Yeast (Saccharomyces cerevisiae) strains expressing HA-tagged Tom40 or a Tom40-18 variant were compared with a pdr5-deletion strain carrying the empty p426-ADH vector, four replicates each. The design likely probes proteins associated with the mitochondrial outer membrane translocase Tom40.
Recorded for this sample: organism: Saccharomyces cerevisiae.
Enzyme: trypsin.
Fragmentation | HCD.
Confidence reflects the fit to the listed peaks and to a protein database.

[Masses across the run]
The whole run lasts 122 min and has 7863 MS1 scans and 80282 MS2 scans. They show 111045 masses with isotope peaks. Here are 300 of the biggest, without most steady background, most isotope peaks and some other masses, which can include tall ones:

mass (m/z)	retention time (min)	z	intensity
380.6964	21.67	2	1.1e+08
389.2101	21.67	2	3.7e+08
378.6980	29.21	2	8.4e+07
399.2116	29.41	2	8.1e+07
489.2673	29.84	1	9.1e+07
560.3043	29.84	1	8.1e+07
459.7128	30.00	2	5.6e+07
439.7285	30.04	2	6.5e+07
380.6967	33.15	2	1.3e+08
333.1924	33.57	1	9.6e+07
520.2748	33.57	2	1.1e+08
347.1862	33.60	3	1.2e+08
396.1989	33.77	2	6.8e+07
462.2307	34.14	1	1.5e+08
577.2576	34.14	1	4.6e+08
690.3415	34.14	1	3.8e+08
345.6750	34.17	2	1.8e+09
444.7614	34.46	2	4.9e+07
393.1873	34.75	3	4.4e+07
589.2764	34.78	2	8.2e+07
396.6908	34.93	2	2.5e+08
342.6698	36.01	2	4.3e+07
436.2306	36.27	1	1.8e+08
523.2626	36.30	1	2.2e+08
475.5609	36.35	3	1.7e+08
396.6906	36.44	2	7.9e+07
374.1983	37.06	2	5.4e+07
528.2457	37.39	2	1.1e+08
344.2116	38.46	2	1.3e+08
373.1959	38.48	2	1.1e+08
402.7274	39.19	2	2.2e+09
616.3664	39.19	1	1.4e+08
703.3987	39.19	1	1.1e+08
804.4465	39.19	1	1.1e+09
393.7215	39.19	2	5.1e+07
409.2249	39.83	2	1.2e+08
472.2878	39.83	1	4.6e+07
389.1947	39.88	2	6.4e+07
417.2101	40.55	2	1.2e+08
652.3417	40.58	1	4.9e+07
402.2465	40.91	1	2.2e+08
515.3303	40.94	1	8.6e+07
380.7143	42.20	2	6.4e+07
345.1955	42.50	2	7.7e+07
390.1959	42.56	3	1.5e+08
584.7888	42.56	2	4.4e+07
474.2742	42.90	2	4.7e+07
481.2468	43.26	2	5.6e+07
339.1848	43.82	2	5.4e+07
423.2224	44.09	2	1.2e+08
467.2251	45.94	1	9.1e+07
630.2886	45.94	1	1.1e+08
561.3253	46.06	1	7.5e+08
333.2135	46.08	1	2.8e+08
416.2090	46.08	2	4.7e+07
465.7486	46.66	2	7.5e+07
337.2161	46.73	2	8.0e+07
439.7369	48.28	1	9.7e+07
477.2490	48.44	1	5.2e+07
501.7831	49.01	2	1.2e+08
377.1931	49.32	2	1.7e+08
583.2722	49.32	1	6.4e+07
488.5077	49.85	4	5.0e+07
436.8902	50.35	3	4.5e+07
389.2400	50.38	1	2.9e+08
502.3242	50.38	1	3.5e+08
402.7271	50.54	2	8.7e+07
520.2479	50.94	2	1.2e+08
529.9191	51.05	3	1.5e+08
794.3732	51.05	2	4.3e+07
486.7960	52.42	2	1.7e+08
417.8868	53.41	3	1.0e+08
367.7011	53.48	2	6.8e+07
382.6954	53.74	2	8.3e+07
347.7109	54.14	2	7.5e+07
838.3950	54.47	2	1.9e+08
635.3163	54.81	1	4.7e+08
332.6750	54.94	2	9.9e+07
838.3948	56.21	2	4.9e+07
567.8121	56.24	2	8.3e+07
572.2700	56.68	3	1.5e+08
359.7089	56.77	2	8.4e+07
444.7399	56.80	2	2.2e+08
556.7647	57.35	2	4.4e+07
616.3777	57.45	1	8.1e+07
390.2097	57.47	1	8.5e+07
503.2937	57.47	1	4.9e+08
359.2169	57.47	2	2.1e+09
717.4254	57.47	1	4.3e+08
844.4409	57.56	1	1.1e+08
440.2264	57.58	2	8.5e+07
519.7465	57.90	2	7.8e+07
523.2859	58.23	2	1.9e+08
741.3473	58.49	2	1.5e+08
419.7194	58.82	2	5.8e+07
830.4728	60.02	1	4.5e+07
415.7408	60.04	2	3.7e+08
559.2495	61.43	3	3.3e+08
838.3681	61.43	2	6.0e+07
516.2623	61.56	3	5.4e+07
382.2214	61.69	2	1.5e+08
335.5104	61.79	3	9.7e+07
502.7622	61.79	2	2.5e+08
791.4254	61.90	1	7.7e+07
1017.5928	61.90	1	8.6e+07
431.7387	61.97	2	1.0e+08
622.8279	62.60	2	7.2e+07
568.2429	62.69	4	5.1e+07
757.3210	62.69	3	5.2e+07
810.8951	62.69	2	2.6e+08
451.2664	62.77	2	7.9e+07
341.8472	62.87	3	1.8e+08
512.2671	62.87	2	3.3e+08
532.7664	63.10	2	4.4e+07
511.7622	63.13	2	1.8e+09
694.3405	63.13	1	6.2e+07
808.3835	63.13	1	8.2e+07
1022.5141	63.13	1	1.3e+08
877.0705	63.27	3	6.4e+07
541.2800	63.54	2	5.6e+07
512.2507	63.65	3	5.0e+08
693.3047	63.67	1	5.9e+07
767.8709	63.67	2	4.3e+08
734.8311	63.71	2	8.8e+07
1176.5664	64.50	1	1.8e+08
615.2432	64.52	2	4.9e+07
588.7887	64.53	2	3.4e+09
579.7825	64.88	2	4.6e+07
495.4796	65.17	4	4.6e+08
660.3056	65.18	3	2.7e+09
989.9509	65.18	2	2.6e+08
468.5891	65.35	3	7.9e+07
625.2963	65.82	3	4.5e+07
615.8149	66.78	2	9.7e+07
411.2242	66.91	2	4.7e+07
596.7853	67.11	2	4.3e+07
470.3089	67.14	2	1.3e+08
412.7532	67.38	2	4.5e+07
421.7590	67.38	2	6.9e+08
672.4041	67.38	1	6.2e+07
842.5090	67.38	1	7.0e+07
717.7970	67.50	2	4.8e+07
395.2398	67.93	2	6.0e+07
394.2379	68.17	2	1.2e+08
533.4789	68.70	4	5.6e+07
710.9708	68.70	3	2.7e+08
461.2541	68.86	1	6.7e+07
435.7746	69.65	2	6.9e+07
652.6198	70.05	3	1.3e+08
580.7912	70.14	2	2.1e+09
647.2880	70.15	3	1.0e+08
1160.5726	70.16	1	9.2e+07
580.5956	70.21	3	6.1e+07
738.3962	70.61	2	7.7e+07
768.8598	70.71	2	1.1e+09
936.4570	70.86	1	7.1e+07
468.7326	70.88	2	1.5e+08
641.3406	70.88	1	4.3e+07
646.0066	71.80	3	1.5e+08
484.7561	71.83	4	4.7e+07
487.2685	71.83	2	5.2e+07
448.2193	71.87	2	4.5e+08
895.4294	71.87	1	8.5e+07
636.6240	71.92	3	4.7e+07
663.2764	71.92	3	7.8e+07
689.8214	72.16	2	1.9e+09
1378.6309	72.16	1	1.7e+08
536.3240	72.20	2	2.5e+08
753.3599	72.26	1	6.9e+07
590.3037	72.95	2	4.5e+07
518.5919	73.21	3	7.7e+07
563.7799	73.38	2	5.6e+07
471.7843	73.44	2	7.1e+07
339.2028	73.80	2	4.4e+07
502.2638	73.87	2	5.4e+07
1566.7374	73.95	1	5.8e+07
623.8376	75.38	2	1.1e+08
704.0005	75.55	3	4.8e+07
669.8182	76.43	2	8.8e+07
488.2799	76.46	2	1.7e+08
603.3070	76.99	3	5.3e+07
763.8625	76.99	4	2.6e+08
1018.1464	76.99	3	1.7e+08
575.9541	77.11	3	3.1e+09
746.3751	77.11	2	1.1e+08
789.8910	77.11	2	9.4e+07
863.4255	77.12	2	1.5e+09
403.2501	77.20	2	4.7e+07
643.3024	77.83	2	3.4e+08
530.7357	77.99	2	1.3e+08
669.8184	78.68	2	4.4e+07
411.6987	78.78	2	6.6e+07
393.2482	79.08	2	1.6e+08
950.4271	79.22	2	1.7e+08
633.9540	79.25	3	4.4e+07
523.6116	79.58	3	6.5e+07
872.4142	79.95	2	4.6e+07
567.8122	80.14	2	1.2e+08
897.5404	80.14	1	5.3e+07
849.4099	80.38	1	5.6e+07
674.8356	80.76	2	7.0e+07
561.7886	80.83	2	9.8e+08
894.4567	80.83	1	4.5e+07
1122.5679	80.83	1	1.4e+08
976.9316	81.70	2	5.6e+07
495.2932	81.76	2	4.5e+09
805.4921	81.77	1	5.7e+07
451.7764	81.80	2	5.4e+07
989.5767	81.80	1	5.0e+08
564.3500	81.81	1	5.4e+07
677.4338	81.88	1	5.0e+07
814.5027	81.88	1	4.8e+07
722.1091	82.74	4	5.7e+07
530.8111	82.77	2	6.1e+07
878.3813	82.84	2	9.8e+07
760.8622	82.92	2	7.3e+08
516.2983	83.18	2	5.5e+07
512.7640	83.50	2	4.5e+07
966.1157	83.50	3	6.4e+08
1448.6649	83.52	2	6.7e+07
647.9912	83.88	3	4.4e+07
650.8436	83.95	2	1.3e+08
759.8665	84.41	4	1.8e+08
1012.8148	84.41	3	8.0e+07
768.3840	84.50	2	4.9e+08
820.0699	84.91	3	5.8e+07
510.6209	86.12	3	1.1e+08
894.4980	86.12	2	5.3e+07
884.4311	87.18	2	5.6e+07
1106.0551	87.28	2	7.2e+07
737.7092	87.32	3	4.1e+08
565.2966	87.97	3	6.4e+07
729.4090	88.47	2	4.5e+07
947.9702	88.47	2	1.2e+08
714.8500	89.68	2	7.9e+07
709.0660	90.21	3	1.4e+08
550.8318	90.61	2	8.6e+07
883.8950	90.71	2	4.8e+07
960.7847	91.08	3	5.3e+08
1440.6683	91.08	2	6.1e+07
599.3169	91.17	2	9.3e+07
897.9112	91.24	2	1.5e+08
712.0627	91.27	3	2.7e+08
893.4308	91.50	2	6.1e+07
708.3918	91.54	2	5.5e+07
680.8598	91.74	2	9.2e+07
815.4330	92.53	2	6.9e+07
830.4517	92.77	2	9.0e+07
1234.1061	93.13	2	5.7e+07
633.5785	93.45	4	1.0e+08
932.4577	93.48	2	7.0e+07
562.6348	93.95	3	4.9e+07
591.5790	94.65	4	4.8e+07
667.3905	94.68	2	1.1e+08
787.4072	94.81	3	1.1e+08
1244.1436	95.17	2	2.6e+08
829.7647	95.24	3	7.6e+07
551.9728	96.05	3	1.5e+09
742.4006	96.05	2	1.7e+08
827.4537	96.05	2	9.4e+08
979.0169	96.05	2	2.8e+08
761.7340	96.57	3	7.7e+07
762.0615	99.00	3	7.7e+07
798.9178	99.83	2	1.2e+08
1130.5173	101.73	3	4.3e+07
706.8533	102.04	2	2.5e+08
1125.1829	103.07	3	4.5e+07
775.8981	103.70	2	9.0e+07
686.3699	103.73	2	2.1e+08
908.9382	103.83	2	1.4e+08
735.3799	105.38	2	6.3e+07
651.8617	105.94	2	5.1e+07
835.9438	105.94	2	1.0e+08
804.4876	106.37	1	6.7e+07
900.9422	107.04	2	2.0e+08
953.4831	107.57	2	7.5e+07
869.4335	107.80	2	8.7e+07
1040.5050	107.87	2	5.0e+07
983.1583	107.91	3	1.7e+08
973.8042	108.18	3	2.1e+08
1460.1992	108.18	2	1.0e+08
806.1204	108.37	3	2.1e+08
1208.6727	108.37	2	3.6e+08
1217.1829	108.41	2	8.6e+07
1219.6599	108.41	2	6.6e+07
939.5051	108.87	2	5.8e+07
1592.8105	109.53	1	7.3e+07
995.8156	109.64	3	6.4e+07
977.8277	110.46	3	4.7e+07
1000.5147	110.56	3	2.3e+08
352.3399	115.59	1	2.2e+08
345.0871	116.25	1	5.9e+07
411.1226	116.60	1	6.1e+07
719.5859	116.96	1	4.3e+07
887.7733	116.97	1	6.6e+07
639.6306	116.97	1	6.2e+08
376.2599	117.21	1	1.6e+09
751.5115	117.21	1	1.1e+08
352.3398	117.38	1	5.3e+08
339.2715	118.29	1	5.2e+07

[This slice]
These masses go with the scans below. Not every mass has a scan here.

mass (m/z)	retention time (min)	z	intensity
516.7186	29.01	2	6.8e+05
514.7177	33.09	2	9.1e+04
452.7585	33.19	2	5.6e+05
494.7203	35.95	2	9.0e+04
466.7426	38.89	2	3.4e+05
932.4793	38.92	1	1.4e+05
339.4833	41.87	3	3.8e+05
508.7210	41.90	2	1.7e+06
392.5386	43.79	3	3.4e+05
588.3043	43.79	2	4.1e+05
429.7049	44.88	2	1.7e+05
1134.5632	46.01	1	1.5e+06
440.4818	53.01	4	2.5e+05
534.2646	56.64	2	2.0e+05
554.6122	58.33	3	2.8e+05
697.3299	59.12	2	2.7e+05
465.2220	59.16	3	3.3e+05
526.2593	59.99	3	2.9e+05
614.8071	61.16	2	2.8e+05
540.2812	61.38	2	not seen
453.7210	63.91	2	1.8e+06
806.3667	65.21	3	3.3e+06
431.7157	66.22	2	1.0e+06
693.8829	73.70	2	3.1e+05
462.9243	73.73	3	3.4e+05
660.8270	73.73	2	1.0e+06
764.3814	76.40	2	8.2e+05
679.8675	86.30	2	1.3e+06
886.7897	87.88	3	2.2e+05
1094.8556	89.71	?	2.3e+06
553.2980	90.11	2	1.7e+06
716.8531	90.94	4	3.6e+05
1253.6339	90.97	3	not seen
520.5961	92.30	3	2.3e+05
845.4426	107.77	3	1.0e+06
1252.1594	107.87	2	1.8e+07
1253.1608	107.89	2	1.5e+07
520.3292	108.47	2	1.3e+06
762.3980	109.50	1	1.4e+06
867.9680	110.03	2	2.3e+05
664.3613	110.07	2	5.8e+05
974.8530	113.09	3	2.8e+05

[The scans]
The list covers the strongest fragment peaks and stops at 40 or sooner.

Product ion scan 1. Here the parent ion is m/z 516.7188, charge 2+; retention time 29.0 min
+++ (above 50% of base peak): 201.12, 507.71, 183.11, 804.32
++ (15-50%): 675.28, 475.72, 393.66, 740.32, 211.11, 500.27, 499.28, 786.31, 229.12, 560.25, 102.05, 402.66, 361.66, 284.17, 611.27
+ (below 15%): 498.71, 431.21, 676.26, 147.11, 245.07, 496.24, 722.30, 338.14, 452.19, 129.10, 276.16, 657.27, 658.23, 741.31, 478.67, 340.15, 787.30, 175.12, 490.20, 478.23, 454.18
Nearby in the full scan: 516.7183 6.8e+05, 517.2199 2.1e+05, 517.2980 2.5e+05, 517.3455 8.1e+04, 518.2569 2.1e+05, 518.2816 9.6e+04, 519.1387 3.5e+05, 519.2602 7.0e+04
Peak assignments: {"102.05": "a1", "129.10": "y1-H2O", "147.11": "y1", "201.12": "a2", "211.11": "b2-H2O", "229.12": "b2", "245.07": "internal-ED", "284.17": "y2", "338.14": "y5²⁺", "340.15": "b3-H2O", "393.66": "y6-H2O²⁺", "402.66": "y6²⁺", "431.21": "y3", "452.19": "y7²⁺", "507.71": "prec-H2O²⁺", "560.25": "y4", "611.27": "y5-CH4SO", "657.27": "y5-H2O", "675.28": "y5", "740.32": "y6-CH4SO", "786.31": "y6-H2O", "787.30": "y6-NH3", "804.32": "y6"}
Best match: EVEDEM[Oxidation]HK (confidence 0.99)

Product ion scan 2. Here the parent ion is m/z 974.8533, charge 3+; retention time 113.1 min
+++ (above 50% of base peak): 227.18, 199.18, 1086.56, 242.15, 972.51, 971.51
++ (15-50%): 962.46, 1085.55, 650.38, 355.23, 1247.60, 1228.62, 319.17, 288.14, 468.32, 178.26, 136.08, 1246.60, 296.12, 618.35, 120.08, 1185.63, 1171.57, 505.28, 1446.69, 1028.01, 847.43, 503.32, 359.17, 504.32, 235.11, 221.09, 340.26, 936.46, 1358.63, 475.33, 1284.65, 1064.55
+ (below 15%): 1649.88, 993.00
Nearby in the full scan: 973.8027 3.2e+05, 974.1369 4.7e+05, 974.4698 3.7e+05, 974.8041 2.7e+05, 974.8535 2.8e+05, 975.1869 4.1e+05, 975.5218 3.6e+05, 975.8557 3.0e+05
Peak assignments: {"120.08": "Imm-F", "136.08": "Imm-Y", "199.18": "a2", "227.18": "b2", "242.15": "internal-LAG", "296.12": "y3", "340.26": "b3", "355.23": "internal-LLQ", "359.17": "internal-C[+71.0371]LA", "468.32": "b4", "936.46": "y9", "1028.01": "y19²⁺", "1064.55": "y10", "1171.57": "y21²⁺", "1185.63": "b20²⁺"}
Best match: ILLQLC[+71.0371]LAGNYTLEEIKHVFTGVYGG (confidence 0.90)
Likely co-fragmented peptide: YAFSALFANDNLFAQGNIDNDLSVSGR [z=3] - b2 235.11, y3 319.17, y6 618.35, y8 847.43, y9 962.46, y12 1246.60

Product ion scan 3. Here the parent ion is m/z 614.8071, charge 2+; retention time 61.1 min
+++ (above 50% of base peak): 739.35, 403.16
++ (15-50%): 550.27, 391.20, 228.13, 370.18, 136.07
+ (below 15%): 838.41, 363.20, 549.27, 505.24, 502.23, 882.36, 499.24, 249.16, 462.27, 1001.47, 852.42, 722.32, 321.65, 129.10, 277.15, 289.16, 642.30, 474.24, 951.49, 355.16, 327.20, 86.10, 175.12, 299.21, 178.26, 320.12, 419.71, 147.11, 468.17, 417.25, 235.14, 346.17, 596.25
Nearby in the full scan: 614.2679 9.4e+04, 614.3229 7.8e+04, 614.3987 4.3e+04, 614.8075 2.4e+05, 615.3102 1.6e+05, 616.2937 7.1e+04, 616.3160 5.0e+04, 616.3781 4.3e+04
Peak assignments: none made
Best match: unidentified

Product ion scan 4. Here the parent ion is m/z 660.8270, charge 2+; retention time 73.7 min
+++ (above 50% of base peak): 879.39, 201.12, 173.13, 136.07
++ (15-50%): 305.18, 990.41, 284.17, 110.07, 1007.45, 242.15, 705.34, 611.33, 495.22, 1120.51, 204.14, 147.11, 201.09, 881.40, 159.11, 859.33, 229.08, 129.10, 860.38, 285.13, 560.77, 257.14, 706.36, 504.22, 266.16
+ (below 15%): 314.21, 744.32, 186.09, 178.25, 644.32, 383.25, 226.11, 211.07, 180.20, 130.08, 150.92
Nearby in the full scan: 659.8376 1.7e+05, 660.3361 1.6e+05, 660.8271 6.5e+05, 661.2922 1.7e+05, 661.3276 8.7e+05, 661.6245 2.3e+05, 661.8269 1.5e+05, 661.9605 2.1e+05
Peak assignments: {"129.10": "y1-H2O", "130.08": "y1-NH3", "147.11": "y1", "173.13": "a2", "201.12": "b2", "204.14": "y2", "242.15": "internal-LQ", "305.18": "y3", "314.21": "b3", "495.22": "y9-H2O²⁺", "504.22": "y9²⁺", "560.77": "y10²⁺", "705.34": "y7", "879.39": "y8", "990.41": "y9-NH3", "1007.45": "y9", "1120.51": "y10"}
Best match: SLLQC[+71.0371]DDGITGK (confidence 0.90)

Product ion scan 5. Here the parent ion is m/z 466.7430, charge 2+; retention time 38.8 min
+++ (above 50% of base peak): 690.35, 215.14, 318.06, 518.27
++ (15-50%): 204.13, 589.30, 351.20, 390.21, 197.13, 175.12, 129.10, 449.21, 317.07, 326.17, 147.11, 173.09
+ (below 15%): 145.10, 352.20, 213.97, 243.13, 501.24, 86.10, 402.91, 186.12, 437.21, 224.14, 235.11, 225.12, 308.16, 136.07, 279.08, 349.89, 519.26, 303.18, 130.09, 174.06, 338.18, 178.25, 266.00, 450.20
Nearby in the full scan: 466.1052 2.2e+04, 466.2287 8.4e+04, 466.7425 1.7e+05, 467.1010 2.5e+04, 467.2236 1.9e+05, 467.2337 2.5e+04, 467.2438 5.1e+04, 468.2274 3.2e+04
Peak assignments: {"86.10": "Imm-L/I", "145.10": "internal-TA-CO", "173.09": "internal-TA", "175.12": "y1", "215.14": "a2", "225.12": "b2-H2O", "243.13": "b2", "303.18": "y2", "326.17": "b3-H2O", "390.21": "y3", "501.24": "y4-NH3", "518.27": "y4", "589.30": "y5", "690.35": "y6"}
Best match: EITAQSQR (confidence 0.99)

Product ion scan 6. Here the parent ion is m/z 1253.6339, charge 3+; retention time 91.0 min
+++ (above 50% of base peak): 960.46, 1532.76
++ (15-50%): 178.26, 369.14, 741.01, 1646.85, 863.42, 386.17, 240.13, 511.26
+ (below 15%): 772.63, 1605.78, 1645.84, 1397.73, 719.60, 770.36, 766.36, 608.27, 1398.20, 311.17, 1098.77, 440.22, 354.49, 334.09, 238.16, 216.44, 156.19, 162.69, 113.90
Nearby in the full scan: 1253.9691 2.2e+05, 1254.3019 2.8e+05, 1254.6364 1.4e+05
Peak assignments: {"240.13": "internal-APA", "311.17": "internal-APAA", "369.14": "b3-NH3", "386.17": "b3", "440.22": "internal-PAAAE", "608.27": "b6-NH3", "766.36": "y6", "960.46": "y8", "1532.76": "y13", "1645.84": "y14", "1646.85": "y14 isotope"}
Best match: QEQAPAAAEAPAATPAAAPASAAVLPTNFLPPPQHNDR (confidence 0.60)

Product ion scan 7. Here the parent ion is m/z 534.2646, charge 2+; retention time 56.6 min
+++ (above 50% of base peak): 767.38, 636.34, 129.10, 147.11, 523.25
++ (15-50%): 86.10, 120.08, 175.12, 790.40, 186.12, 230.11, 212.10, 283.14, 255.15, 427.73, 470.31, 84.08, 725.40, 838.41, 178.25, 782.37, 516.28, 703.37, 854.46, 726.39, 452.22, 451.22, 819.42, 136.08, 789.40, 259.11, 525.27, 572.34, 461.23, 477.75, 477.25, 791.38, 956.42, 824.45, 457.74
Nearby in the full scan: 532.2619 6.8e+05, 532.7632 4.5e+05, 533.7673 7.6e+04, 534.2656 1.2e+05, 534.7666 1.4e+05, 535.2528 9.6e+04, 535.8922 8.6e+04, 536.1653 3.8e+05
Peak assignments: {"84.08": "Imm-K-NH3", "86.10": "Imm-L/I", "129.10": "y1-H2O", "147.11": "y1", "212.10": "b3-H2O", "230.11": "b3", "283.14": "b4-H2O", "452.22": "y4", "461.23": "y9-H2O²⁺", "523.25": "y5", "572.34": "y6-CH4SO", "636.34": "y6", "767.38": "y7", "838.41": "y8"}
Best match: AGTAMLAM[Oxidation]SAK (confidence 0.99)

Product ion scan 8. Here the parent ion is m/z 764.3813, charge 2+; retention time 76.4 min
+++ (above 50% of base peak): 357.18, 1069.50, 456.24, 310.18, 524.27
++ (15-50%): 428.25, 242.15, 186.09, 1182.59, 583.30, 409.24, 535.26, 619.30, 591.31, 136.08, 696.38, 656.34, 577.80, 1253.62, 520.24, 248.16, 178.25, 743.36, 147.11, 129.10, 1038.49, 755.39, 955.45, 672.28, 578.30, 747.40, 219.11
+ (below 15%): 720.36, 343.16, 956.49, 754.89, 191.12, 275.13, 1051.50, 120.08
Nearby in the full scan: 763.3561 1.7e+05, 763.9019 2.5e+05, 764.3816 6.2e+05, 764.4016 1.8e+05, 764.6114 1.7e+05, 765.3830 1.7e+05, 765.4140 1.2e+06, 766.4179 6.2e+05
Peak assignments: {"120.08": "Imm-F", "191.12": "a2", "219.11": "b2", "242.15": "internal-GLA", "275.13": "y3", "343.16": "internal-DGGL", "535.26": "b11²⁺", "583.30": "b5", "696.38": "b6", "955.45": "b9", "1051.50": "b11-H2O", "1069.50": "b11", "1182.59": "b12", "1253.62": "b13"}
Best match: FAVQHISGDGGLANAA (confidence 0.90)

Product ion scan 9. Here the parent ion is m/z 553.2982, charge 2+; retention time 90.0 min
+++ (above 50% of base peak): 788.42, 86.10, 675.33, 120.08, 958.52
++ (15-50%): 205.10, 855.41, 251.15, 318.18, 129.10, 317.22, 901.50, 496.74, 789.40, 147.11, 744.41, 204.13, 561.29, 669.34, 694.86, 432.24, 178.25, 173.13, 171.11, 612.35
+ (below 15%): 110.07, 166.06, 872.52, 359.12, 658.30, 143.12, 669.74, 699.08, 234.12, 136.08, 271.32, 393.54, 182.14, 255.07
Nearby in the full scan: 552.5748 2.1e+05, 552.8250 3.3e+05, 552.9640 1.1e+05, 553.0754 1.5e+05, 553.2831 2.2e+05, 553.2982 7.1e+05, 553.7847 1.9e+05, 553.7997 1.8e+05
Peak assignments: {"86.10": "Imm-L/I", "120.08": "Imm-F", "129.10": "y1-H2O", "143.12": "internal-GL-CO", "147.11": "y1", "171.11": "internal-GL", "204.13": "y2", "205.10": "b2", "317.22": "y3", "318.18": "b3", "359.12": "internal-NED", "432.24": "y4", "561.29": "y5", "658.30": "y6-NH3", "675.33": "y6", "788.42": "y7", "901.50": "y8", "958.52": "y9"}
Best match: FGLLNEDLGK (confidence 0.99)

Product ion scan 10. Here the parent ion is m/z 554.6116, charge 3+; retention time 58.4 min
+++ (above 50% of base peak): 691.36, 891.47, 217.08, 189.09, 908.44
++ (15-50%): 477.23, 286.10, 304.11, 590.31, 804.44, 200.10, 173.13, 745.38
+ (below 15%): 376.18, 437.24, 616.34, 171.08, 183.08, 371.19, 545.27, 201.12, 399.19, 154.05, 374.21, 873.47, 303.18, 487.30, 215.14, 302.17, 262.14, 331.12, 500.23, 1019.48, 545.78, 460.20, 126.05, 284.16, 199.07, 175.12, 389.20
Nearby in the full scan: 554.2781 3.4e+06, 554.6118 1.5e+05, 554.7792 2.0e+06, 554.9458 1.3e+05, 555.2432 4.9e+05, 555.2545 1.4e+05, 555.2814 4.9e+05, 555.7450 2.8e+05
Peak assignments: {"173.13": "a2", "201.12": "b2"}
Best match: LSIEDSPTSSADSKPK (confidence 0.60)
Likely co-fragmented peptide: AQYEEIAQR [z=2] - y1 175.12, b2 200.10, y2 303.18, y3 374.21, y4 487.30, y5 616.34, y6 745.38, y7 908.44

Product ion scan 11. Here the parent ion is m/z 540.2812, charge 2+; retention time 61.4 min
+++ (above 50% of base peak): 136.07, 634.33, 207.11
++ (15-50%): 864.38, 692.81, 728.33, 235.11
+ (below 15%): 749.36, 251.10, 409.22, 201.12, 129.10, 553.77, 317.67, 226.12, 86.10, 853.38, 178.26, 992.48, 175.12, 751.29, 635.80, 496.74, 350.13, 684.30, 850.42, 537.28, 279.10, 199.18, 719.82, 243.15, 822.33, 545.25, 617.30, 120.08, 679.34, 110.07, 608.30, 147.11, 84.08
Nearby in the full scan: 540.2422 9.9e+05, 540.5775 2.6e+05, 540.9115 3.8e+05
Peak assignments: {"84.08": "Imm-K-NH3", "86.10": "Imm-L/I", "129.10": "y1-H2O", "136.07": "Imm-Y", "147.11": "y1", "199.18": "a2", "608.30": "y5", "617.30": "b5-H2O", "679.34": "y6", "749.36": "b6", "853.38": "y7"}
Best match: ILC[+71.0371]AYNSPK (confidence 0.90)

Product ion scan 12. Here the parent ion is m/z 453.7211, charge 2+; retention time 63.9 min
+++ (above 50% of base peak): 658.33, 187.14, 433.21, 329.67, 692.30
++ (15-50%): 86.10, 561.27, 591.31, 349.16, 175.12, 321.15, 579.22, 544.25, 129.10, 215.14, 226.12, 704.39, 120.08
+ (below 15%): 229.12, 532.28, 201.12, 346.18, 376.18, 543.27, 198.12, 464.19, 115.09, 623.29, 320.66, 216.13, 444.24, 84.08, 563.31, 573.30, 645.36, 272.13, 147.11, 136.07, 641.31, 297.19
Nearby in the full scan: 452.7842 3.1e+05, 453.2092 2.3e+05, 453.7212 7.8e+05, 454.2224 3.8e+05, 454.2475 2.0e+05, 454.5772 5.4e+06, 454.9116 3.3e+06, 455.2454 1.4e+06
Peak assignments: {"86.10": "Imm-L/I", "175.12": "y1", "187.14": "a2", "215.14": "b2", "349.16": "y2", "464.19": "y3", "579.22": "y4", "692.30": "y5"}
Best match: TLLDDC[+71.0371]R (confidence 0.90)

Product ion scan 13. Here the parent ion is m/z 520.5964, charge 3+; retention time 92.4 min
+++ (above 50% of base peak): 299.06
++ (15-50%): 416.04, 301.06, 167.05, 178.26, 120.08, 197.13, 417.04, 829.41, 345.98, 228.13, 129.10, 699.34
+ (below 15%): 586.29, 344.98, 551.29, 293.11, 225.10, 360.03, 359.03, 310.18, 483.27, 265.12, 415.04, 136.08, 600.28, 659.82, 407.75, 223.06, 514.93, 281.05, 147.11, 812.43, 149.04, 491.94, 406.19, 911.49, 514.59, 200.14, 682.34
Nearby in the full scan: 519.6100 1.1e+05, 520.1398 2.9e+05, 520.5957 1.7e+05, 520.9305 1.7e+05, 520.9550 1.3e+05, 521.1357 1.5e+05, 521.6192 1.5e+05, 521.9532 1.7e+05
Peak assignments: {"120.08": "Imm-F", "129.10": "y1-H2O", "136.08": "Imm-Y", "147.11": "y1", "310.18": "y2", "514.59": "prec-H2O³⁺", "514.93": "prec-H2O³⁺ isotope", "586.29": "y9²⁺", "600.28": "b5-H2O", "659.82": "y10²⁺", "682.34": "y5", "829.41": "y6"}
Best match: QIFDNLFDKEYK (confidence 0.99)

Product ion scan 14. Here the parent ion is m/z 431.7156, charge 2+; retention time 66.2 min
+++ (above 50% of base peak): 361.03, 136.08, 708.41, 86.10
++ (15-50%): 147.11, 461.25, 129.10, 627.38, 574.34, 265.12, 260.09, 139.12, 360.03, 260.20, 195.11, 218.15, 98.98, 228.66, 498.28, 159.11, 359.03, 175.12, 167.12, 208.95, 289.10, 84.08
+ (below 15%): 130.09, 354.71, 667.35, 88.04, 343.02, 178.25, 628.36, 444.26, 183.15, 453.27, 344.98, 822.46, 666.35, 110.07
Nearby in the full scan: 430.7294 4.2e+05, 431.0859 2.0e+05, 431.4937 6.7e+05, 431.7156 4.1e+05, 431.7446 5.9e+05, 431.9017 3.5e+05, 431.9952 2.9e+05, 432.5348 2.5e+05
Peak assignments: {"84.08": "Imm-K-NH3", "86.10": "Imm-L/I", "129.10": "y1-H2O", "130.09": "y1-NH3", "147.11": "y1", "218.15": "y2", "289.10": "b2", "461.25": "y4", "574.34": "y5"}
Best match: NC[+71.0371]IGWAK (confidence 0.90)

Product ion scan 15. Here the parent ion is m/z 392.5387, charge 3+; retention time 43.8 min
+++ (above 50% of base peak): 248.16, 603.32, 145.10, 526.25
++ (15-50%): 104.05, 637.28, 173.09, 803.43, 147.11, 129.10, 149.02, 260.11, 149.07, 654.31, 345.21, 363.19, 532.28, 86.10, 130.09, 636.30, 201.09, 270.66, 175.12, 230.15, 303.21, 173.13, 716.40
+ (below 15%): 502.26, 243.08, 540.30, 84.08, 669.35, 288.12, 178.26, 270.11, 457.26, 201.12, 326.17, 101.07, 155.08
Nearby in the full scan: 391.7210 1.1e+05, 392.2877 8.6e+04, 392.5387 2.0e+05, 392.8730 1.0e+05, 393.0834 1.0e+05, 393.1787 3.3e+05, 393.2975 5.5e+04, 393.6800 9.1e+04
Peak assignments: {"84.08": "Imm-K-NH3", "86.10": "Imm-L/I", "129.10": "y1-H2O", "130.09": "y1-NH3", "145.10": "a2", "147.11": "y1", "155.08": "b2-H2O", "173.09": "b2", "270.11": "internal-AES-H2O", "288.12": "internal-AES", "303.21": "y2", "502.26": "y9²⁺", "532.28": "y4", "603.32": "y5", "716.40": "y6", "803.43": "y7"}
Best match: TAAESIANDRK (confidence 0.99)

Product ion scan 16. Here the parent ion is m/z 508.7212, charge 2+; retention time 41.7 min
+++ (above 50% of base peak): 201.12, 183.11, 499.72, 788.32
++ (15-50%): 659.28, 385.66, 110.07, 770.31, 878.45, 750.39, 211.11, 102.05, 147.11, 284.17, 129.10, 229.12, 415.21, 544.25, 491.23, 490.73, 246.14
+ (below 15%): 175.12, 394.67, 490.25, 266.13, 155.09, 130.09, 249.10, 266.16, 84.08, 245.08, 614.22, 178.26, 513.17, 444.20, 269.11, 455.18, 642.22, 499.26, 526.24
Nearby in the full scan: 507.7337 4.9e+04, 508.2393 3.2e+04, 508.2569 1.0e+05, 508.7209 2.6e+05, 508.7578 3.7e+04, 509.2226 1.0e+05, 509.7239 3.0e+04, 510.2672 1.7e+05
Relative to scan 1, this peptide measures about 16.00 Da lighter. Shared peaks include scan 1's b2, y1 and y2. Shifted by that mass, divided by the ion's charge: scan 1's y3 to 415.21, y4 to 544.25, y5 to 659.28, y6 to 788.32, y6²⁺ to 394.67.
Peak assignments: {"84.08": "Imm-K-NH3", "102.05": "a1", "110.07": "Imm-H", "129.10": "y1-H2O", "130.09": "y1-NH3", "147.11": "y1", "201.12": "a2", "211.11": "b2-H2O", "229.12": "b2", "245.08": "internal-ED", "266.16": "y2-H2O", "269.11": "internal-MH", "284.17": "y2", "385.66": "y6-H2O²⁺", "394.67": "y6²⁺", "415.21": "y3", "444.20": "y7²⁺", "455.18": "b4-H2O", "499.72": "prec-H2O²⁺", "513.17": "internal-DEMH", "526.24": "y4-H2O", "544.25": "y4", "659.28": "y5", "770.31": "y6-H2O", "788.32": "y6"}
Best match: EVEDEMHK (confidence 0.99)

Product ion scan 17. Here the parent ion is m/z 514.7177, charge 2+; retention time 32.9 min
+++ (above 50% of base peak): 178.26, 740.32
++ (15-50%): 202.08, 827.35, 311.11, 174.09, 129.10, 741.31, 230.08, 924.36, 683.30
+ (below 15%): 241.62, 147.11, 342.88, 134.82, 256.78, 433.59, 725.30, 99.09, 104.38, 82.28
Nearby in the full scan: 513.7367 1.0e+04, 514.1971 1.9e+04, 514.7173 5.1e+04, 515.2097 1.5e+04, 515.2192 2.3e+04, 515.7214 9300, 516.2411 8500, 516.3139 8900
Peak assignments: {"129.10": "y1-H2O", "147.11": "y1", "174.09": "a2", "202.08": "b2", "683.30": "y6", "740.32": "y7", "827.35": "y8"}
Best match: NSSGN[Deamidated]GNSYK (confidence 0.70); NSSGNGN[Deamidated]SYK (confidence 0.15)

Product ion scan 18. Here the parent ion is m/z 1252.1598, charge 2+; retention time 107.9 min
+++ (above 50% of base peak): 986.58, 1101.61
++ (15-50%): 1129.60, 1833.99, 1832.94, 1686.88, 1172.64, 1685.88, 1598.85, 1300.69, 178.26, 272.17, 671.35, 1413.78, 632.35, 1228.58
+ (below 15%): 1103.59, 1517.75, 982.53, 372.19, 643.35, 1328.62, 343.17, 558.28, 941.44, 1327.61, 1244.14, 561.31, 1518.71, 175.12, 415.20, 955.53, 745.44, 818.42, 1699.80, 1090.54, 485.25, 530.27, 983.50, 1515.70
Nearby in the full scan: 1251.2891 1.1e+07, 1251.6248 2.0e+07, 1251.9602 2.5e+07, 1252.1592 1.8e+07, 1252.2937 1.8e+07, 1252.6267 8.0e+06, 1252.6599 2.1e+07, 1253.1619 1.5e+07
Peak assignments: {"175.12": "y1", "372.19": "b3", "415.20": "internal-DWI", "530.27": "a4", "558.28": "b4", "561.31": "y4", "632.35": "y5", "671.35": "b5", "745.44": "y6", "818.42": "b6", "986.58": "y9", "1090.54": "b9", "1101.61": "y10", "1172.64": "y11", "1300.69": "y12", "1413.78": "y13", "1517.75": "b13", "1598.85": "y15", "1685.88": "y16", "1686.88": "y16 isotope", "1832.94": "y17"}
Best match: KQDWIFSGQLQAN[Deamidated]GALIASLWR (confidence 0.99)

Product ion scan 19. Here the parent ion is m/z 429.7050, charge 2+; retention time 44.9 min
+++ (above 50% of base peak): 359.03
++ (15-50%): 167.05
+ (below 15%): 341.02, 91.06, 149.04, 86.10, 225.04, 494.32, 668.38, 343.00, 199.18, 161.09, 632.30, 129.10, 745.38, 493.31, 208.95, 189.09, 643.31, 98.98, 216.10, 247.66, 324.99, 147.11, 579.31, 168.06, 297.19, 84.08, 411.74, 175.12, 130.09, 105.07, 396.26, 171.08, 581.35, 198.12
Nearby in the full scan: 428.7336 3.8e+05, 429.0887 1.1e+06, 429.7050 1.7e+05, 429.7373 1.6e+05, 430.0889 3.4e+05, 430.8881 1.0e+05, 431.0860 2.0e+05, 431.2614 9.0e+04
Peak assignments: {"84.08": "Imm-K-NH3", "129.10": "y1-H2O", "130.09": "y1-NH3", "147.11": "y1", "216.10": "b2", "579.31": "y5-CH4SO", "643.31": "y5"}
Best match: SQTM[Oxidation]FTK (confidence 0.90)

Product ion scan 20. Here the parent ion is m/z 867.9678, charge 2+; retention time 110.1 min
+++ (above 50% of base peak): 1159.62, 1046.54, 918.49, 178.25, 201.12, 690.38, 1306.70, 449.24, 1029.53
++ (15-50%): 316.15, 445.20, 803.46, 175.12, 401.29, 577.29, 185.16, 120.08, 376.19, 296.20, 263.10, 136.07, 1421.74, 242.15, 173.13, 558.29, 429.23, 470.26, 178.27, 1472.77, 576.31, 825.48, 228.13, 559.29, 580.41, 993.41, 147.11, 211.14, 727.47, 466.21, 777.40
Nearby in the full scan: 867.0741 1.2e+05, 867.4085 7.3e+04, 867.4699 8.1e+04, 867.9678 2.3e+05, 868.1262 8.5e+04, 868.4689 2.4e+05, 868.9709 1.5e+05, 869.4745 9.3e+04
Peak assignments: {"120.08": "Imm-F", "147.11": "y1", "173.13": "a2", "201.12": "b2", "242.15": "internal-LQ", "263.10": "internal-DF", "296.20": "b3-H2O", "316.15": "internal-SLD", "429.23": "b4", "449.24": "y4", "558.29": "b5-H2O", "576.31": "b5", "577.29": "y5", "690.38": "y6", "803.46": "y7", "918.49": "y8", "1046.54": "y9", "1159.62": "y10", "1306.70": "y11", "1421.74": "y12"}
Best match: LSLDFLQDILQSNTK (confidence 0.99)

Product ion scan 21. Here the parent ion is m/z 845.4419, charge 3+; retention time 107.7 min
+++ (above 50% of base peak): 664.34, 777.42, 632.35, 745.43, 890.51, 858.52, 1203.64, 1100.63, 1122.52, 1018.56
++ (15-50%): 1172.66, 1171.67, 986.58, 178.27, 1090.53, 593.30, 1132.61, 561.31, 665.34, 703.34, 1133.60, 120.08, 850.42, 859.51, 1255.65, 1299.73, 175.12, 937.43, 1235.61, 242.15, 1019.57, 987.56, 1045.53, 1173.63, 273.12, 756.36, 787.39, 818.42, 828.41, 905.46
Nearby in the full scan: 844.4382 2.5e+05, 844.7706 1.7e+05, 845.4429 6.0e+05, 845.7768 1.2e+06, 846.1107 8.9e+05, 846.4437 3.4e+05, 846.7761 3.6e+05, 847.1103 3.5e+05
Relative to scan 18, this peptide measures about 31.00 Da heavier. Shared peaks include scan 18's y1, y4, y5, y6 and y9.
Peak assignments: {"120.08": "b2-H2O²⁺", "175.12": "y1", "242.15": "internal-QL", "273.12": "internal-SGQ", "561.31": "y4", "632.35": "y5", "703.34": "b5", "745.43": "y6", "850.42": "b6", "858.52": "y7", "937.43": "b7", "986.58": "y9", "1100.63": "y10", "1122.52": "b9", "1171.67": "y11", "1172.66": "y11 isotope", "1235.61": "b10", "1299.73": "y12"}
Best match: KQDW[Dioxidation]IFSGQLQANGALIASLWR (confidence 0.85)

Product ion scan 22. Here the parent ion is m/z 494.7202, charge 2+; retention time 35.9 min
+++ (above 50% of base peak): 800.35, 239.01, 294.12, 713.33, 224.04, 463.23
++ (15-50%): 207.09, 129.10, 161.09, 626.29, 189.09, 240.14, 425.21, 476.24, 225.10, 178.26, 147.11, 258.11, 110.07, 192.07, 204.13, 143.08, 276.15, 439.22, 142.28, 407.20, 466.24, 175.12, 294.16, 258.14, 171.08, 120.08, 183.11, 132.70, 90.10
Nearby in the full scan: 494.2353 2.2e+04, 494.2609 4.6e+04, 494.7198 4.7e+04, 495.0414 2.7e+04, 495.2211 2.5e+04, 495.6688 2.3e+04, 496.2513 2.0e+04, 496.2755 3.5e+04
Peak assignments: {"161.09": "a2", "171.08": "b2-H2O", "175.12": "y1", "189.09": "b2", "258.11": "b3-H2O", "463.23": "y5", "626.29": "y6", "713.33": "y7", "800.35": "y8"}
Best match: STSSYSSGGR (confidence 0.99)

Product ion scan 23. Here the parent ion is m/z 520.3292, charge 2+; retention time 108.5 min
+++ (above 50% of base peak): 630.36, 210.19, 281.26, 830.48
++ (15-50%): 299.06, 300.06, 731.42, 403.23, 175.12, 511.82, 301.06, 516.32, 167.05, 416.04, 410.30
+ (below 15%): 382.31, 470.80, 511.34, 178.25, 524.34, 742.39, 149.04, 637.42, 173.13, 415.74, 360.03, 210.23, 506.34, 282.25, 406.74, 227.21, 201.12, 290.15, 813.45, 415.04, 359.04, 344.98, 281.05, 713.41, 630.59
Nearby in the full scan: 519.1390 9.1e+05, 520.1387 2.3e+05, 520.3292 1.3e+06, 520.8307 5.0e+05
Peak assignments: {"175.12": "y1", "290.15": "y2", "403.23": "y3", "511.82": "prec-NH3²⁺", "516.32": "y4", "524.34": "b5", "637.42": "b6"}
Best match: TPVLLILDR (confidence 0.95)

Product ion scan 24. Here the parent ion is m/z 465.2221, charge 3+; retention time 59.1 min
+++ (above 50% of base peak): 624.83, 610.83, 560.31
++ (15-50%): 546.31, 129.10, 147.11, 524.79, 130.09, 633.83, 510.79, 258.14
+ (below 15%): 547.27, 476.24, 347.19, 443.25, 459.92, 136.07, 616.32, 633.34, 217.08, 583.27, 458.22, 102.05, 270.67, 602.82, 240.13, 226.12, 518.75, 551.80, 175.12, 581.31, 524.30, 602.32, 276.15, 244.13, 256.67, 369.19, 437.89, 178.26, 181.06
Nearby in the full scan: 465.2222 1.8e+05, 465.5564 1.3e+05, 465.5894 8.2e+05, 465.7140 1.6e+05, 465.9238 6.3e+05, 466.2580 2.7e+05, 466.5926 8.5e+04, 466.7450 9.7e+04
Peak assignments: {"102.05": "a1", "129.10": "y1-H2O", "130.09": "y1-NH3", "147.11": "y1", "217.08": "a2", "258.14": "y2-H2O", "276.15": "y2", "347.19": "y3", "458.22": "y4-H2O", "476.24": "y4", "518.75": "y9²⁺", "547.27": "y5", "583.27": "b5-H2O"}
Best match: EDIDKM[Oxidation]VAEAEK (confidence 0.99)

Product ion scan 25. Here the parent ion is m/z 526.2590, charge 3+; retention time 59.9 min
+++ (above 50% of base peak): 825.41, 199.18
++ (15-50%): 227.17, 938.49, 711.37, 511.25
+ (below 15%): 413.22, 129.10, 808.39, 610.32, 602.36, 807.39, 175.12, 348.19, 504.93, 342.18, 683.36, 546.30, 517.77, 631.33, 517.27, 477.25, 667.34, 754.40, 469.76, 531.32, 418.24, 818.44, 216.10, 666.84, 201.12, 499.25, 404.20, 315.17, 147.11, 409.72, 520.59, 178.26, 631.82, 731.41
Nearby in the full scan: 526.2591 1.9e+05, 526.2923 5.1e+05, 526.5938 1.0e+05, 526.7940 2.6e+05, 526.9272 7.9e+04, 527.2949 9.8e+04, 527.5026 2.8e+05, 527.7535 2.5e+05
Peak assignments: {"175.12": "y1", "409.72": "y7²⁺", "418.24": "y3", "477.25": "y13³⁺", "504.93": "prec-CH4SO³⁺", "517.27": "y9²⁺", "517.77": "y9²⁺ isotope", "520.59": "prec-NH3³⁺", "531.32": "y4", "602.36": "y5", "631.33": "y11²⁺", "666.84": "y12²⁺", "667.34": "y12²⁺ isotope", "731.41": "y6", "818.44": "y7"}
Best match: M[Oxidation]PADLTNSEALKDR (confidence 0.90)

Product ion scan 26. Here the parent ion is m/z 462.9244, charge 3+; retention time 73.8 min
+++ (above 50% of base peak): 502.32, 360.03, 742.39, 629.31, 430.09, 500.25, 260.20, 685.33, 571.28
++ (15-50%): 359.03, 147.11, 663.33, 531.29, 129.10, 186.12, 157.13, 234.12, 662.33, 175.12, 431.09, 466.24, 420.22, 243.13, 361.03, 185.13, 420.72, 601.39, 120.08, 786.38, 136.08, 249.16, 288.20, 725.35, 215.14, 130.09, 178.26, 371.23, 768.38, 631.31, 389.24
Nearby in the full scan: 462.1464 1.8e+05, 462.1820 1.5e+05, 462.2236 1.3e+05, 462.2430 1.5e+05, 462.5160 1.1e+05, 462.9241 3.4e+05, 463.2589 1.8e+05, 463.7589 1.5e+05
Peak assignments: {"129.10": "y1-H2O", "130.09": "y1-NH3", "147.11": "y1", "260.20": "y2", "371.23": "y3-H2O", "389.24": "y3", "500.25": "b4", "502.32": "y4", "571.28": "b5", "601.39": "y5", "685.33": "b6", "786.38": "b7"}
Best match: IRDDANTVLELK (confidence 0.99)

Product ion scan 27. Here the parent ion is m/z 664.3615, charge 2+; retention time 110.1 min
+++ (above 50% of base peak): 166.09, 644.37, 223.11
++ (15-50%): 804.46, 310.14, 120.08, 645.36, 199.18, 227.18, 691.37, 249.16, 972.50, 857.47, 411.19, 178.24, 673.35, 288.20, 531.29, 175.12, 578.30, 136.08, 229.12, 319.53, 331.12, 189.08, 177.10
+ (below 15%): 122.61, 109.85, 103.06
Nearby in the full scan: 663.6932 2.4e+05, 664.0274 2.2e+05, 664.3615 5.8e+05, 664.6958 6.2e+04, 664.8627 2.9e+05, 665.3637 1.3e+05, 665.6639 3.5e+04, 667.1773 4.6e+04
Peak assignments: {"120.08": "Imm-F", "136.08": "Imm-Y", "166.09": "y1", "199.18": "a2", "223.11": "y2", "227.18": "b2", "310.14": "y3", "411.19": "y4", "673.35": "b6-H2O", "691.37": "b6", "804.46": "b7"}
Best match: LLYETALLTSGF (confidence 0.99)

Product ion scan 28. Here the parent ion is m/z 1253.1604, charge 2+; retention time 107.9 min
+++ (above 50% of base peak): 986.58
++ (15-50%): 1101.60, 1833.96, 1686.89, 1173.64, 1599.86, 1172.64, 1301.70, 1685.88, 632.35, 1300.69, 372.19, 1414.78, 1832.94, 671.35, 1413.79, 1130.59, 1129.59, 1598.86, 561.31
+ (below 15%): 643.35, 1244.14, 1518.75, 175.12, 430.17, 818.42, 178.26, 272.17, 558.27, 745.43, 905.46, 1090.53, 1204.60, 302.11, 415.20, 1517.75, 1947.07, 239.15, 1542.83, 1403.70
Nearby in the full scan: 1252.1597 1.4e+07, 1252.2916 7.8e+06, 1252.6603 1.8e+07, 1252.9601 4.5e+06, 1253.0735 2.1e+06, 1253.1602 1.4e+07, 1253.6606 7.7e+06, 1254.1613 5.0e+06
Peak assignments: {"175.12": "y1", "239.15": "b2-H2O", "302.11": "internal-DW", "372.19": "b3", "415.20": "internal-DWI", "430.17": "internal-QDW", "558.27": "b4", "561.31": "y4", "632.35": "y5", "643.35": "a5", "671.35": "b5", "745.43": "y6", "818.42": "b6", "905.46": "b7", "986.58": "y9", "1090.53": "b9", "1101.60": "y10", "1172.64": "y11", "1173.64": "y11 isotope", "1300.69": "y12", "1301.70": "y12 isotope", "1413.79": "y13", "1517.75": "b13", "1518.75": "b13 isotope", "1598.86": "y15", "1599.86": "y15 isotope", "1685.88": "y16", "1686.89": "y16 isotope", "1832.94": "y17"}
Best match: KQDWIFSGQLQAN[Deamidated]GALIASLWR via the M+2 peak (confidence 0.90)

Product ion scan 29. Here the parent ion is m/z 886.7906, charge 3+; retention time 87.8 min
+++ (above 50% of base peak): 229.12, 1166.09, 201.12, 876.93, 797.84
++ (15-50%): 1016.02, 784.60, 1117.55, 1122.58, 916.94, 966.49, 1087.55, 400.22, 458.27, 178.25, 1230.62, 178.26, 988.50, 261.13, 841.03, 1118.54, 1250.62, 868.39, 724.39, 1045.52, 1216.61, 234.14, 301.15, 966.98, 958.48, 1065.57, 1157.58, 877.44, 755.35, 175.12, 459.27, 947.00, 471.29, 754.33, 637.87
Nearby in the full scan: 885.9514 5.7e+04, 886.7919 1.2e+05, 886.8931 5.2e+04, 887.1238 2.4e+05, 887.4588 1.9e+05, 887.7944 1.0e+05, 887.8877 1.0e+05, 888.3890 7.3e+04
Peak assignments: {"175.12": "y1", "201.12": "a2", "229.12": "b2", "301.15": "internal-VSN", "400.22": "internal-VVSN", "916.94": "y16²⁺", "966.49": "y17²⁺", "988.50": "y8", "1016.02": "y18²⁺", "1065.57": "y19²⁺", "1117.55": "y9", "1122.58": "y21²⁺", "1157.58": "y22-NH3²⁺", "1166.09": "y22²⁺", "1230.62": "y10"}
Best match: DLVSGGVVVSNASDKIEINNTLEER (confidence 0.90)

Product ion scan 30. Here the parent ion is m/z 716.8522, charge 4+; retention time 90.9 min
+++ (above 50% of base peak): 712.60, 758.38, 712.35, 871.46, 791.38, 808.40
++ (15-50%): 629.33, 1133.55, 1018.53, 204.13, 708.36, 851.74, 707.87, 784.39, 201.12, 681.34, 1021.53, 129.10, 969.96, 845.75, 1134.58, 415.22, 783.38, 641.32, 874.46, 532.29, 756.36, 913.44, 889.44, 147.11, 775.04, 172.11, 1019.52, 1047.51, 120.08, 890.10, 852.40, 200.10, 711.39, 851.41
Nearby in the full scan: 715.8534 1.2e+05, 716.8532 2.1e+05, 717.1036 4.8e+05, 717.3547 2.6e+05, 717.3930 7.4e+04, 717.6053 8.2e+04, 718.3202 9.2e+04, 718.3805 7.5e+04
Peak assignments: {"120.08": "Imm-F", "129.10": "y1-H2O", "147.11": "y1", "172.11": "a2", "200.10": "b2", "204.13": "y2", "415.22": "internal-AIET", "641.32": "y11²⁺", "712.35": "prec-H2O⁴⁺", "712.60": "prec-NH3⁴⁺", "783.38": "b15-H2O²⁺", "791.38": "y14²⁺", "808.40": "y22³⁺", "851.41": "y23³⁺", "851.74": "y23³⁺ isotope"}
Best match: QAIETANKADQLANDTENSLKEFEGK (confidence 0.90)

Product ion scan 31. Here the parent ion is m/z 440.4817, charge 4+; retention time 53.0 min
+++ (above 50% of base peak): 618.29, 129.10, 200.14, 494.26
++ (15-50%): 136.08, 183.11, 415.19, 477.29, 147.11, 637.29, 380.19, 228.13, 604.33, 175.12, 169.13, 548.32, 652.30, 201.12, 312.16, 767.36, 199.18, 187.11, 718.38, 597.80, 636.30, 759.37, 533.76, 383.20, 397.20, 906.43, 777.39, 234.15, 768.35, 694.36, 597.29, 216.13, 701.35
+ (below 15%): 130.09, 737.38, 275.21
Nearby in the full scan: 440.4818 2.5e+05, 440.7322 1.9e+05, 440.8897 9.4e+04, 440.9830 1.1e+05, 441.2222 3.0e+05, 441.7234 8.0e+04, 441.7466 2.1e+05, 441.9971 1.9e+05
Peak assignments: {"129.10": "y1-H2O", "130.09": "y1-NH3", "147.11": "y1", "200.14": "a2", "228.13": "b2", "275.21": "y2", "312.16": "internal-PVD", "477.29": "y4", "548.32": "y5", "597.29": "b11-H2O²⁺", "597.80": "b11-H2O²⁺ isotope", "737.38": "b7-NH3", "777.39": "y7", "906.43": "y8"}
Best match: QVSKPVDVENDAAMKK (confidence 0.90)

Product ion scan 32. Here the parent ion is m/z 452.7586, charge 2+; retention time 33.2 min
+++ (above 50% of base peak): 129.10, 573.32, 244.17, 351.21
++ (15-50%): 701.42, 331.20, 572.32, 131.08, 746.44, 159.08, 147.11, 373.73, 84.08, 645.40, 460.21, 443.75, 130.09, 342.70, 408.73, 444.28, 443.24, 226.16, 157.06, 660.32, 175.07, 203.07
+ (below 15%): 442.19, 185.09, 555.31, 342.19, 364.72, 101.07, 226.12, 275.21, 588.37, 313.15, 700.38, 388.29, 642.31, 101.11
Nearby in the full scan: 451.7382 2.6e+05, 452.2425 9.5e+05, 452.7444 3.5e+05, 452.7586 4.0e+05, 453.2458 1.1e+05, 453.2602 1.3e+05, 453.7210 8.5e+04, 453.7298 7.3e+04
Peak assignments: {"84.08": "Imm-K-NH3", "101.11": "Imm-K", "129.10": "y1-H2O", "130.09": "y1-NH3", "131.08": "a2", "147.11": "y1", "159.08": "b2", "275.21": "y2", "364.72": "y7-H2O²⁺", "373.73": "y7²⁺", "388.29": "y3", "443.75": "prec-H2O²⁺", "588.37": "y5", "645.40": "y6", "746.44": "y7"}
Best match: SATGAEIKK (confidence 0.99)
Likely co-fragmented peptide: SDKEISPK [z=2] - b2 203.07, y2 244.17, y3 331.20, y4 444.28, b4 460.21, y5 573.32, b6 660.32, y6 701.42

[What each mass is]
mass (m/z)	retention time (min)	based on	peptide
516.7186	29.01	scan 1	EVEDEM[Oxidation]HK
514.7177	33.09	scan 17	NSSGN[Deamidated]GNSYK (site uncertain)
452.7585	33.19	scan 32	SATGAEIKK
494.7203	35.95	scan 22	STSSYSSGGR
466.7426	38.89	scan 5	EITAQSQR
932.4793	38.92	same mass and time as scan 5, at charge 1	EITAQSQR
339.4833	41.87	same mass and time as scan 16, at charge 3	EVEDEMHK
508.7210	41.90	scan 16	EVEDEMHK
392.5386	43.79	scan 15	TAAESIANDRK
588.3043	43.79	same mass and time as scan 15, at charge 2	TAAESIANDRK
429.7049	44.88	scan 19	SQTM[Oxidation]FTK
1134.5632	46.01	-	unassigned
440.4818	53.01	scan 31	QVSKPVDVENDAAMKK
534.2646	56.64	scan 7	AGTAMLAM[Oxidation]SAK
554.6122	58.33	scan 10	LSIEDSPTSSADSKPK (uncertain)
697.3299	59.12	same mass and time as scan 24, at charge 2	EDIDKM[Oxidation]VAEAEK
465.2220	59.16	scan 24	EDIDKM[Oxidation]VAEAEK
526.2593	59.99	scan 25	M[Oxidation]PADLTNSEALKDR
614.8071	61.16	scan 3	unassigned
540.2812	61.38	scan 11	ILC[+71.0371]AYNSPK
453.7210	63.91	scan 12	TLLDDC[+71.0371]R
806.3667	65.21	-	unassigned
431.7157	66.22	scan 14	NC[+71.0371]IGWAK
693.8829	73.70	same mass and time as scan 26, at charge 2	IRDDANTVLELK
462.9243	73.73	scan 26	IRDDANTVLELK
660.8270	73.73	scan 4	SLLQC[+71.0371]DDGITGK
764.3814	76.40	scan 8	FAVQHISGDGGLANAA
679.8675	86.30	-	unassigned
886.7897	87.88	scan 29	DLVSGGVVVSNASDKIEINNTLEER
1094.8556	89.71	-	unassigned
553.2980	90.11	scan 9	FGLLNEDLGK
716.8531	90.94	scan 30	QAIETANKADQLANDTENSLKEFEGK
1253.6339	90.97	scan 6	QEQAPAAAEAPAATPAAAPASAAVLPTNFLPPPQHNDR (uncertain)
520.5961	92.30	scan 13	QIFDNLFDKEYK
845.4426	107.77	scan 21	KQDW[Dioxidation]IFSGQLQANGALIASLWR
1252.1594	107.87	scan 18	KQDWIFSGQLQAN[Deamidated]GALIASLWR
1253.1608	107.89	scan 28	KQDWIFSGQLQAN[Deamidated]GALIASLWR via the M+2 peak
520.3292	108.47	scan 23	TPVLLILDR
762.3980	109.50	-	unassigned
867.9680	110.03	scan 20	LSLDFLQDILQSNTK
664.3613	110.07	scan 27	LLYETALLTSGF
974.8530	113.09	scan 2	ILLQLC[+71.0371]LAGNYTLEEIKHVFTGVYGG